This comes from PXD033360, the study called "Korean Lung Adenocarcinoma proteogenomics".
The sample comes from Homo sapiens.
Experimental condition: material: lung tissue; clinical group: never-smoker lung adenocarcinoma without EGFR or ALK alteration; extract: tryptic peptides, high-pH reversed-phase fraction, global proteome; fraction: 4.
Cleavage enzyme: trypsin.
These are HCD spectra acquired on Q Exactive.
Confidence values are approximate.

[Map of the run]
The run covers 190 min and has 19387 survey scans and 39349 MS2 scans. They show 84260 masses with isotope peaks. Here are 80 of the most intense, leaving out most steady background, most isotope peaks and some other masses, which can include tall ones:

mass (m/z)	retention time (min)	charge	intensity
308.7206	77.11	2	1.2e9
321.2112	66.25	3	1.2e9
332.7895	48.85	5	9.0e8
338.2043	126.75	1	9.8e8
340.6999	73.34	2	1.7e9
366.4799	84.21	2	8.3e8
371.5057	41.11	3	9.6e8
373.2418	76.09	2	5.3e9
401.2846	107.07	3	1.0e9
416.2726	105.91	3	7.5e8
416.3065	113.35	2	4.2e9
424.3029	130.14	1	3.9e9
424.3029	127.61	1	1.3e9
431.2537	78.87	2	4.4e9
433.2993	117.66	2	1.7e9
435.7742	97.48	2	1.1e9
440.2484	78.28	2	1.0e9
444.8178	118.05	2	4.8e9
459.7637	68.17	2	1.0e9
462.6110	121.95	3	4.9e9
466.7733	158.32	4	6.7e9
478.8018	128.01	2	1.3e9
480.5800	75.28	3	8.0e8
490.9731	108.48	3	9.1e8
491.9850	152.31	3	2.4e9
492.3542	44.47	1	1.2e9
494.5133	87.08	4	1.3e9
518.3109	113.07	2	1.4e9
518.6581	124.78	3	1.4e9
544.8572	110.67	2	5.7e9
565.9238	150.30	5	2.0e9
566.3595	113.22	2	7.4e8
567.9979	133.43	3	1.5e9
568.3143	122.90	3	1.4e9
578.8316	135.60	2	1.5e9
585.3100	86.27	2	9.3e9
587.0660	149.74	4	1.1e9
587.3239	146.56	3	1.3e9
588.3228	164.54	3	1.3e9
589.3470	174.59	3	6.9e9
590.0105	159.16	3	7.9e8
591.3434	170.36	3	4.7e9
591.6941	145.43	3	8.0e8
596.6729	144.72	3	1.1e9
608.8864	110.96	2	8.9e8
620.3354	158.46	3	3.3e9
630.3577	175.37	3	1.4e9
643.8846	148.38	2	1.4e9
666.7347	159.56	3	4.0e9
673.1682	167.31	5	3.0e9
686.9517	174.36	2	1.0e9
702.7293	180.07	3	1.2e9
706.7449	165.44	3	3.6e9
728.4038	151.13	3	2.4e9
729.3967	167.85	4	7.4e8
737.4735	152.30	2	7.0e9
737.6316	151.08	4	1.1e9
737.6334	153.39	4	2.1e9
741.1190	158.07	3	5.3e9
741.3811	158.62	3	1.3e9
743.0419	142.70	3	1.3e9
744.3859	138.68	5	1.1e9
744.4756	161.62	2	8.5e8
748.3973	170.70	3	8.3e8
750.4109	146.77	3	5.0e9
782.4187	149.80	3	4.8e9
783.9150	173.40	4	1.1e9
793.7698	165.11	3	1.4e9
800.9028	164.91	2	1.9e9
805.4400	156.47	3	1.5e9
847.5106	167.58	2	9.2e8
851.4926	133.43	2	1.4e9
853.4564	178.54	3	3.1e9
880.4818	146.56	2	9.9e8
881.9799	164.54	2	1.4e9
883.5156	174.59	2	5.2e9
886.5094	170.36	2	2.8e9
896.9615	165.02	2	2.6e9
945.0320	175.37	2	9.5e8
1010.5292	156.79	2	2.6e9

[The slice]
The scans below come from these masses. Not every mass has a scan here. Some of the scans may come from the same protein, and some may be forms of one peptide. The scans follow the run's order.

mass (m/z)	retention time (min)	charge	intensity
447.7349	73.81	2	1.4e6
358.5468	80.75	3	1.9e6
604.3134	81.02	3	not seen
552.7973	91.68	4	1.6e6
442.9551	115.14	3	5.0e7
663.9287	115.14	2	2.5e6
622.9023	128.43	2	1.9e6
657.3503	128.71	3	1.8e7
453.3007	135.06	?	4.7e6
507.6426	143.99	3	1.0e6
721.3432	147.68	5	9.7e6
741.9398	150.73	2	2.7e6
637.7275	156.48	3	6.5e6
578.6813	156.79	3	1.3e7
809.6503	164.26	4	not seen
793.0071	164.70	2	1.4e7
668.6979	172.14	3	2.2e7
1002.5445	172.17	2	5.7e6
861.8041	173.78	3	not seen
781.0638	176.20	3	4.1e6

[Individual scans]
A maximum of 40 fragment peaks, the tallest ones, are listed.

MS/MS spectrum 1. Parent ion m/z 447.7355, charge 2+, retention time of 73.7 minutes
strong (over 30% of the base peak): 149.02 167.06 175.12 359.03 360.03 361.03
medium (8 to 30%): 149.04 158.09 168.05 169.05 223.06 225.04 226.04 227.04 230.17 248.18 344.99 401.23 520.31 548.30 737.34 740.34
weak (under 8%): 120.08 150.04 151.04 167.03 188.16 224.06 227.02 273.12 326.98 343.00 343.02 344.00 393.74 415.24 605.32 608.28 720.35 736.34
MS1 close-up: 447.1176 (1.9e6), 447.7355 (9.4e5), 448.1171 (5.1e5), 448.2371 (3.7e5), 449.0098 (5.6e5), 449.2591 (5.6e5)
Top hit: (+229.16)-GGGFGDR
Estimated probability: 98%
Close rivals: none close
Assignments: {"F immonium": 120.08, "y1-NH3": 158.09, "y1": 175.12, "whole tag": 230.17, "y2-NH3": 273.12, "b3": 401.23, "a4": 520.31, "b4": 548.30, "b5": 605.32, "y6": 608.28, "b6": 720.35}

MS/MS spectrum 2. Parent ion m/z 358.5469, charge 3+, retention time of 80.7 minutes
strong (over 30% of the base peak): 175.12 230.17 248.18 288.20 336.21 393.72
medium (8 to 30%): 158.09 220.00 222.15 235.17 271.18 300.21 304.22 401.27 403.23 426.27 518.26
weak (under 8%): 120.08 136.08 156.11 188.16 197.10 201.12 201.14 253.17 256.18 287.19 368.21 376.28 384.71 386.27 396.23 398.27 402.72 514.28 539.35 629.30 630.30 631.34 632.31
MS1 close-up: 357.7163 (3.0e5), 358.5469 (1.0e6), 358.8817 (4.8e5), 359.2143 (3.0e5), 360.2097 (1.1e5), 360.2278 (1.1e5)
Top hit: (+229.16)-GRLDDIR
Estimated probability: 75%
Close rivals: (+229.16)-GRIDDLR 25%
Assignments, assuming the first: {"y1-NH3": 158.09, "y1": 175.12, "b2^2": 222.15, "whole tag": 230.17, "y2-NH3": 271.18, "b1": 287.19, "y2": 288.20, "b4^2": 336.21, "b5-H2O^2": 384.71, "b5^2": 393.72, "y3": 403.23, "b2-NH3": 426.27, "y4": 518.26, "b3-NH3": 539.35, "y5": 631.34}

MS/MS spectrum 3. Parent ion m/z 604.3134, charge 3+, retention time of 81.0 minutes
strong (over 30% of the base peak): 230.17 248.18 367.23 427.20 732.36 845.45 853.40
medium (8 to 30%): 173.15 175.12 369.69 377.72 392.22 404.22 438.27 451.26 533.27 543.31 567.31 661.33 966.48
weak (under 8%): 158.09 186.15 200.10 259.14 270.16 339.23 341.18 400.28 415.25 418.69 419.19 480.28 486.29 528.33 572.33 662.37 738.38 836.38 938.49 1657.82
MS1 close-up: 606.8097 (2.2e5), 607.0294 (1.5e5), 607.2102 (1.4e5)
Top hit: (+229.16)-HAENGDIIAQEQTR
Estimated probability: 99%
Close rivals: none close
Assignments: {"y1-NH3": 158.09, "y1": 175.12, "AQ internal": 200.10, "whole tag": 230.17, "y2-NH3": 259.14, "a1": 339.23, "b4^2": 341.18, "b1": 367.23, "b5^2": 369.69, "y3": 404.22, "b6-NH3^2": 418.69, "b6^2": 427.20, "b2": 438.27, "y4": 533.27, "b3": 567.31, "y5": 661.33, "y6": 732.36, "b5": 738.38, "b6-NH3": 836.38, "y7": 845.45, "b6": 853.40, "a7": 938.49, "b7": 966.48}

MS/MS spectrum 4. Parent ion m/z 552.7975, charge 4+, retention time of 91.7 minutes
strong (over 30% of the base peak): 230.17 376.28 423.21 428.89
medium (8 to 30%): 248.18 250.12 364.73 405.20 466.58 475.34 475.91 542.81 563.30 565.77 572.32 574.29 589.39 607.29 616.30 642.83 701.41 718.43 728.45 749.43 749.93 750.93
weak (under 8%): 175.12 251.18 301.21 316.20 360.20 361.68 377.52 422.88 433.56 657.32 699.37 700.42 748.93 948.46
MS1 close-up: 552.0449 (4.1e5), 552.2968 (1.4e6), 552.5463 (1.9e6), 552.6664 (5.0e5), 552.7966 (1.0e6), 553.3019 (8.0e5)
Top hit: (+229.16)-AFDRHC(+57.02)NM(+15.99)VLENVK(+229.16) selected as M+1
Estimated probability: 90%
Close rivals: none close
Assignments: {"whole tag": 230.17, "b1": 301.21, "b4^2": 360.20, "y1": 376.28, "b7^3": 377.52, "y2": 475.34, "b3": 563.30, "b7^2": 565.77, "y3": 589.39, "y4-H2O": 700.42, "y4": 718.43}

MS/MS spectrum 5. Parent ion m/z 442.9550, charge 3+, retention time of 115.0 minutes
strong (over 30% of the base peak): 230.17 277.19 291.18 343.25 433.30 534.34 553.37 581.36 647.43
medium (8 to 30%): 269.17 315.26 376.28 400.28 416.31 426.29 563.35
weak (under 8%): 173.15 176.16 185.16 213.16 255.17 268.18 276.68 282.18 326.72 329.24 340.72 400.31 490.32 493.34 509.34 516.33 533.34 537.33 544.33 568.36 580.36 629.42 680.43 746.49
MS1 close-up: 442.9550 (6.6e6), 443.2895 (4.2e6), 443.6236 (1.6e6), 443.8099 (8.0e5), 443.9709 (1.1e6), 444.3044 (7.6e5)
Top hit: (+229.16)-LTHVLTGK(+229.16)
Estimated probability: 99%
Close rivals: none close
Assignments: {"VL-CO internal": 185.16, "VL internal": 213.16, "whole tag": 230.17, "b3-H2O^2": 282.18, "b3^2": 291.18, "a1": 315.26, "b4^2": 340.72, "b1": 343.25, "y1": 376.28, "a2": 416.31, "b2-H2O": 426.29, "y2": 433.30, "y3-H2O": 516.33, "y3": 534.34, "a3": 553.37, "b3-H2O": 563.35, "b3": 581.36, "y4-H2O": 629.42, "y4": 647.43, "b4": 680.43, "y5": 746.49}

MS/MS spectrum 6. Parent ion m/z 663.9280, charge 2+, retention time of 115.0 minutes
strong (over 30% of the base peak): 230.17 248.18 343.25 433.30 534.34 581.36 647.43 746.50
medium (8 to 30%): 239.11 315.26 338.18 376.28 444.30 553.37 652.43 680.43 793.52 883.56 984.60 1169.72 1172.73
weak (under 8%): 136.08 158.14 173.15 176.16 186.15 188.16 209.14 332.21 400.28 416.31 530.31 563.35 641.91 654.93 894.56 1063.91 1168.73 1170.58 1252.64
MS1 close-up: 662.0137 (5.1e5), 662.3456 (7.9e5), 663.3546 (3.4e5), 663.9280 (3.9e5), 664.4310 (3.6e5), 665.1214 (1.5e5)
The same neutral mass as scan 5, in a different charge state and at about the same time. The peaks in common include that scan's b1, b3, b4, y1, y2, y3, y4 and y5.
Top hit: (+229.16)-LTHVLTGK(+229.16)
Estimated probability: 99%
Close rivals: none close
Assignments: {"whole tag": 230.17, "TH internal": 239.11, "a1": 315.26, "THV internal": 338.18, "b1": 343.25, "y1": 376.28, "a2": 416.31, "y2": 433.30, "b2": 444.30, "y3": 534.34, "a3": 553.37, "b3-H2O": 563.35, "b3": 581.36, "y4": 647.43, "a4": 652.43, "parent-H2O^2": 654.93, "b4": 680.43, "y5": 746.50, "b5": 793.52, "y6": 883.56, "b6": 894.56, "y7": 984.60}

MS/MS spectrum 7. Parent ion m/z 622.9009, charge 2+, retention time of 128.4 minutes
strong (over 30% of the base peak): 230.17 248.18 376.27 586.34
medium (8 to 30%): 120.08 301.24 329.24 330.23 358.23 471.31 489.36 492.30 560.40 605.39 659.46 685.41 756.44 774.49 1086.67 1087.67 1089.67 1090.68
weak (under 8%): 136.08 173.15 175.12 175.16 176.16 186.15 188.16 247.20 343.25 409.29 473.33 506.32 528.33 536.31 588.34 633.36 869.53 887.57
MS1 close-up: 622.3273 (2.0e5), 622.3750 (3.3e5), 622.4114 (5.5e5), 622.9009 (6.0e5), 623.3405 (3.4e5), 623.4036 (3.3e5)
Top hit: (+229.16)-QIDVAIK(+229.16)
Estimated probability: 99%
Close rivals: none close
Assignments: {"whole tag": 230.17, "y4^2": 330.23, "b1": 358.23, "y1": 376.27, "b2": 471.31, "y2": 489.36, "y3": 560.40, "b3": 586.34, "y4": 659.46, "b4": 685.41, "b5": 756.44, "y5": 774.49, "b6": 869.53, "y6": 887.57}

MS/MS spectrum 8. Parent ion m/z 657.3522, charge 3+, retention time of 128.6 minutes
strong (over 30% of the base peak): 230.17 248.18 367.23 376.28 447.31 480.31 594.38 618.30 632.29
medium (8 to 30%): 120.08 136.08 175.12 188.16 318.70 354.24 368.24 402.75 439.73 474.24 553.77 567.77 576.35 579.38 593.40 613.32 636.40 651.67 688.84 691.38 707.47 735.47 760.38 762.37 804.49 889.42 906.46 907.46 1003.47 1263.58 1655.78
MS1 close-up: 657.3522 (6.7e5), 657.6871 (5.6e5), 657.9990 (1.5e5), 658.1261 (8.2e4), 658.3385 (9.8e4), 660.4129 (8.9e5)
Top hit: (+229.16)-EDRFENNELFAK(+229.16)
Estimated probability: 99%
Close rivals: none close
Assignments: {"F immonium": 120.08, "whole tag": 230.17, "y1": 376.28, "y2": 447.31, "b2": 474.24, "b7^2": 567.77, "y3": 594.38, "b3-NH3": 613.32, "b8^2": 632.29, "parent-NH3^3": 651.67, "b9^2": 688.84, "y4": 707.47, "b4-NH3": 760.38, "b10^2": 762.37, "b5-NH3": 889.42, "b5": 906.46, "b6-NH3": 1003.47, "b8": 1263.58}

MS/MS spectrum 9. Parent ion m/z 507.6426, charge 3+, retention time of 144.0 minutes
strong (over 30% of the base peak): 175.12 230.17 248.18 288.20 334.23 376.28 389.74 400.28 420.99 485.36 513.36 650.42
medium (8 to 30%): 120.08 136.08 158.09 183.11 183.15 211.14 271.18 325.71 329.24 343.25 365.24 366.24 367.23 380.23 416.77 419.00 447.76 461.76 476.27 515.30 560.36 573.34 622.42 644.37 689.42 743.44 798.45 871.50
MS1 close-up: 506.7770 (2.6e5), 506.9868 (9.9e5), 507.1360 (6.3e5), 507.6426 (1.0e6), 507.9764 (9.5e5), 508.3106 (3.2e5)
Top hit: (+229.16)-LGLHQVLQDLR
Estimated probability: 99%
Close rivals: none close
Assignments: {"y1-NH3": 158.09, "y1": 175.12, "whole tag": 230.17, "y2-NH3": 271.18, "y2": 288.20, "b4^2": 325.71, "b1": 343.25, "b5^2": 389.74, "b2": 400.28, "a3": 485.36, "b3": 513.36, "a4": 622.42, "y5": 644.37, "b4": 650.42, "y6": 743.44, "y7": 871.50}

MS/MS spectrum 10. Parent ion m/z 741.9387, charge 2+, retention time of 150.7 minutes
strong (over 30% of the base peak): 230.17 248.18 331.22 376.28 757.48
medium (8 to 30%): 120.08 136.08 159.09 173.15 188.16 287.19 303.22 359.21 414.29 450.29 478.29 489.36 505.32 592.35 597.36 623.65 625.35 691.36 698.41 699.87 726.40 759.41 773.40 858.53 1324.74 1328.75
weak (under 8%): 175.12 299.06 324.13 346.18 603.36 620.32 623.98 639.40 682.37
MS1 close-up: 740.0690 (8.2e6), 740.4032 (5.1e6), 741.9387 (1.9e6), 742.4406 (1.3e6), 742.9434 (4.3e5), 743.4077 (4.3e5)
Top hit: (+229.16)-TFFTPGNLK(+229.16)
Estimated probability: 99%
Close rivals: none close
Assignments: {"F immonium": 120.08, "whole tag": 230.17, "a1": 303.22, "b1": 331.22, "y1": 376.28, "a2": 450.29, "b2": 478.29, "y2": 489.36, "a3": 597.36, "b3": 625.35, "a4": 698.41, "b4": 726.40, "y5": 757.48, "y6": 858.53}

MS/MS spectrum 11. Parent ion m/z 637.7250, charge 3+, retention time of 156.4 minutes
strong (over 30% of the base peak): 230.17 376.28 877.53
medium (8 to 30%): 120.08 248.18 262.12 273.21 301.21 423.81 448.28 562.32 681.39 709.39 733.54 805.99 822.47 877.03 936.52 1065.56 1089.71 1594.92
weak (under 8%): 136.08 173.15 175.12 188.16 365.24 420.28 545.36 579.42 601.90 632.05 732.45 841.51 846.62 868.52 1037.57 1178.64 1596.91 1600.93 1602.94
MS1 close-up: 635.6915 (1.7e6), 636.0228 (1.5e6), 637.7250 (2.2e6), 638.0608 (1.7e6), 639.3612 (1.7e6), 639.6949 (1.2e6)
Top hit: (+229.16)-AFNFLNEIK(+229.16)K(+229.16)
Estimated probability: 99%
Close rivals: none close
Assignments: {"F immonium": 120.08, "whole tag": 230.17, "FN internal": 262.12, "a1": 273.21, "b1": 301.21, "y1": 376.28, "a2": 420.28, "y3^2": 423.81, "b2": 448.28, "y5^2": 545.36, "b3": 562.32, "y6^2": 601.90, "parent-NH3^3": 632.05, "a4": 681.39, "b4": 709.39, "y8^2": 732.45, "y2": 733.54, "y9^2": 805.99, "b5": 822.47, "y3": 846.62, "b6": 936.52, "a7": 1037.57, "b7": 1065.56, "y5": 1089.71, "b8": 1178.64}

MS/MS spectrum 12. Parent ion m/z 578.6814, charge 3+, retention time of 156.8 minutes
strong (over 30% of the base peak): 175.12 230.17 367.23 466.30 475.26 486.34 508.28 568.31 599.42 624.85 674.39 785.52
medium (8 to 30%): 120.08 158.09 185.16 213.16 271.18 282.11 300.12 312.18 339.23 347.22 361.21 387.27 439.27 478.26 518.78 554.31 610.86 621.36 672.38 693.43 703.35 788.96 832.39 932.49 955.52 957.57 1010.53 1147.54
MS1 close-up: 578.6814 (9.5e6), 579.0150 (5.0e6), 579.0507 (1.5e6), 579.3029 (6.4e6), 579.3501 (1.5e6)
Top hit: (+229.16)-MFLRGDSVIVVLR
Estimated probability: 99%
Close rivals: none close
Assignments: {"F immonium": 120.08, "y1-NH3": 158.09, "y1": 175.12, "VI-CO internal": 185.16, "VI internal": 213.16, "whole tag": 230.17, "y2-NH3": 271.18, "b1": 361.21, "y3": 387.27, "b6^2": 475.26, "y4": 486.34, "b2": 508.28, "b7^2": 518.78, "b8^2": 568.31, "y5": 599.42, "b3": 621.36, "b9^2": 624.85, "b10^2": 674.39, "y7": 785.52, "b6-NH3": 932.49, "y9": 957.57}
Likely also present: (+229.16)-HVINFDLPSDIEEYVHR, 4+, precursor 578.80. Ions: y2 312.18, b2 466.30, b4 693.43, y5 703.35, y6 832.39, b6 955.52, y9 1147.54

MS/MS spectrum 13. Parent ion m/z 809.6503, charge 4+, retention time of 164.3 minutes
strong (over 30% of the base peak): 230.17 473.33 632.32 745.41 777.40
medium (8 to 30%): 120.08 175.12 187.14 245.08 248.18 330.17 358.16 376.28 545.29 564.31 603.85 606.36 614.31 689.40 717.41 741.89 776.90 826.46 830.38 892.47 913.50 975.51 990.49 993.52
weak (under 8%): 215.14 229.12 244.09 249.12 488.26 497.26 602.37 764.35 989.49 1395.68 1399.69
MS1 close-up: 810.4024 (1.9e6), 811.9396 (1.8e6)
Top hit: (+229.16)-NSNSLFTLDELIDQDDC(+57.02)ISHSEPK(+229.16)
Estimated probability: 99%
Close rivals: none close
Assignments: {"F immonium": 120.08, "TL-CO internal": 187.14, "TL internal": 215.14, "LD internal": 229.12, "whole tag": 230.17, "DQ internal": 244.09, "DE internal": 245.08, "FT internal": 249.12, "TLD internal": 330.17, "LDE internal": 358.16, "y1": 376.28, "y2": 473.33, "b3": 545.29, "y3": 602.37, "b4-H2O": 614.31, "b4": 632.32, "y4": 689.40, "a5": 717.41, "b5": 745.41, "y11-NH3^2": 764.35, "y5": 826.46, "y12^2": 830.38, "b6": 892.47, "y6": 913.50, "b7-H2O": 975.51, "b7": 993.52}

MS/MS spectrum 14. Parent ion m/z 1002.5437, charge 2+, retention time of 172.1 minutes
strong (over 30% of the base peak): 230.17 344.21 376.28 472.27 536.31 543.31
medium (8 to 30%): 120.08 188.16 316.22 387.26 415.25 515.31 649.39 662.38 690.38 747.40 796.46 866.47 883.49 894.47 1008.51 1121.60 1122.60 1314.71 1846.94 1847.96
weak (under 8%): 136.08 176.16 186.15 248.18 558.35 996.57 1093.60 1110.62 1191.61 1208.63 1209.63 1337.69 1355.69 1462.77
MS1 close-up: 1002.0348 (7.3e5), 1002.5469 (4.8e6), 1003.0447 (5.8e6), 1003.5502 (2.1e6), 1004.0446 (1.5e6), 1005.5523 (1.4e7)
Top hit: (+229.16)-NAGAFGFNISFLC(+57.02)K(+229.16)
Estimated probability: 99%
Close rivals: none close
Assignments: {"F immonium": 120.08, "whole tag": 230.17, "a1": 316.22, "b1": 344.21, "y1": 376.28, "a2": 387.26, "b2": 415.25, "b3": 472.27, "a4": 515.31, "y2": 536.31, "b4": 543.31, "y3": 649.39, "a5": 662.38, "b5": 690.38, "b6": 747.40, "y4": 796.46, "y5-NH3": 866.47, "y5": 883.49, "b7": 894.47, "y6": 996.57, "b8": 1008.51, "y7-NH3": 1093.60, "y7": 1110.62, "b9": 1121.60, "b9 isotope": 1122.60, "b10": 1208.63, "b10 isotope": 1209.63, "y9": 1314.71, "b11-H2O": 1337.69, "b11": 1355.69}

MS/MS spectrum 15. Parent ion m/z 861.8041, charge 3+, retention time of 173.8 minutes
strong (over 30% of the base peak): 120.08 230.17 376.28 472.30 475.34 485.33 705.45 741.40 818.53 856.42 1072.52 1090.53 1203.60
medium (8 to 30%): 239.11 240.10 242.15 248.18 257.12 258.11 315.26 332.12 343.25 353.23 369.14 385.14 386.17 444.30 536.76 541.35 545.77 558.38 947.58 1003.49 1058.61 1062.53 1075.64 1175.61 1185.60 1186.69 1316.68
Top hit: (+229.16)-LEPGDDFSLIQQEIFM(+15.99)VK(+229.16)
Estimated probability: 90%
Close rivals: none close
Assignments: {"F immonium": 120.08, "whole tag": 230.17, "QE-H2O internal": 240.10, "IQ internal": 242.15, "QQ internal": 257.12, "QE internal": 258.11, "a1": 315.26, "b1": 343.25, "y1": 376.28, "PGDD internal": 385.14, "QQE internal": 386.17, "a2": 444.30, "b2": 472.30, "y2": 475.34, "a3": 541.35, "y3-CH4SO": 558.38, "y4-CH4SO": 705.45, "b5": 741.40, "y5-CH4SO": 818.53, "b6": 856.42, "y6-CH4SO": 947.58, "b7": 1003.49, "a8": 1062.53, "b8-H2O": 1072.52, "y7-CH4SO": 1075.64, "b8": 1090.53, "a9": 1175.61, "b9-H2O": 1185.60, "b9": 1203.60}

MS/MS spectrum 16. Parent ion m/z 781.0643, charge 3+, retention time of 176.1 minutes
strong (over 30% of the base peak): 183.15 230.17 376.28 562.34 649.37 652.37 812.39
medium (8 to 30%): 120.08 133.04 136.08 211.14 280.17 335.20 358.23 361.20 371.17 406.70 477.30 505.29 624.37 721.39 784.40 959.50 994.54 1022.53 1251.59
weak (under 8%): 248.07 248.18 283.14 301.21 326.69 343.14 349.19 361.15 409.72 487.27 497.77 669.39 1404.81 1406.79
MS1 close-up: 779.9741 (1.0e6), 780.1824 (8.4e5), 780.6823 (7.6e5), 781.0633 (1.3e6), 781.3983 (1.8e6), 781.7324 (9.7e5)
Top hit: (+229.16)-AGFFC(+57.02)PIC(+57.02)SLFYSGEK(+229.16)
Estimated probability: 99%
Close rivals: none close
Assignments: {"F immonium": 120.08, "C(cam) immonium": 133.04, "Y immonium": 136.08, "PI-CO internal": 183.15, "PI internal": 211.14, "whole tag": 230.17, "C(+57.02)S internal": 248.07, "b1": 301.21, "IC(+57.02)S-H2O internal": 343.14, "b2": 358.23, "IC(+57.02)S internal": 361.15, "C(+57.02)PI internal": 371.17, "y1": 376.28, "a3": 477.30, "b3": 505.29, "y3": 562.34, "a4": 624.37, "y4": 649.37, "b4": 652.37, "a5": 784.40, "b5": 812.39, "y6": 959.50, "a7": 994.54, "b7": 1022.53, "b9-H2O": 1251.59}

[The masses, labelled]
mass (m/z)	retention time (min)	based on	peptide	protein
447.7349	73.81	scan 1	(+229.16)-GGGFGDR	DDX17
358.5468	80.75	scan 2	(+229.16)-GRLDDIR (I or L uncertain)	DIAPH1 (or a close relative)
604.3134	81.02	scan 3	(+229.16)-HAENGDIIAQEQTR	DPYSL3
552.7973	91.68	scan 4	(+229.16)-AFDRHC(+57.02)NM(+15.99)VLENVK(+229.16) selected as M+1	SNRPD2
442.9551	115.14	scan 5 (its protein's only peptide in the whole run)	(+229.16)-LTHVLTGK(+229.16)	SDF2L1 (rests on one peptide)
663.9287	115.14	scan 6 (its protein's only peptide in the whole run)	(+229.16)-LTHVLTGK(+229.16)	SDF2L1 (rests on one peptide)
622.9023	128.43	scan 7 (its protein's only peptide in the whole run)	(+229.16)-QIDVAIK(+229.16)	ZAP70 (rests on one peptide)
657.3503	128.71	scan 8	(+229.16)-EDRFENNELFAK(+229.16)	DIAPH1
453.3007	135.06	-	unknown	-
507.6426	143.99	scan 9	(+229.16)-LGLHQVLQDLR	DIAPH1
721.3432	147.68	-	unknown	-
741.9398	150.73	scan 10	(+229.16)-TFFTPGNLK(+229.16)	DDX17
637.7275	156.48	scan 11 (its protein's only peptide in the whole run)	(+229.16)-AFNFLNEIK(+229.16)K(+229.16)	VAMP7 (rests on one peptide)
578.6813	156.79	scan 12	(+229.16)-MFLRGDSVIVVLR	SNRPD2
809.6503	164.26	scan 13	(+229.16)-NSNSLFTLDELIDQDDC(+57.02)ISHSEPK(+229.16)	ZNF638
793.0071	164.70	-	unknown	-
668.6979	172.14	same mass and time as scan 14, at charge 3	(+229.16)-NAGAFGFNISFLC(+57.02)K(+229.16)	DIAPH1
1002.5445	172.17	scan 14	(+229.16)-NAGAFGFNISFLC(+57.02)K(+229.16)	DIAPH1
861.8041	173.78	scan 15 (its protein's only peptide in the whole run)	(+229.16)-LEPGDDFSLIQQEIFM(+15.99)VK(+229.16)	MAP4K5 (rests on one peptide)
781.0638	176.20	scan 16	(+229.16)-AGFFC(+57.02)PIC(+57.02)SLFYSGEK(+229.16)	ZNF638

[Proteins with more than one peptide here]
- Scans 1 and 10: 2 peptides of Probable ATP-dependent RNA helicase DDX17 (DDX17, Q92841). These scans cover residues 82-88 and 520-528 of its 729 residues.
- Scans 2, 8, 9 and 14: 4 peptides of Protein diaphanous homolog 1 (DIAPH1, O60610). These scans cover residues 341-351, 378-384, 803-814 and 993-1006 of its 1272 residues. 1 of the peptides could also come from a close relative.
- Scans 4 and 12: 2 peptides of Small nuclear ribonucleoprotein Sm D2 (SNRPD2, P62316). These scans cover residues 58-71 and 99-111 of its 118 residues.
- Scans 13 and 16: 2 peptides of Zinc finger protein 638 (ZNF638, Q14966). These scans cover residues 1638-1661 and 1926-1941 of its 1978 residues.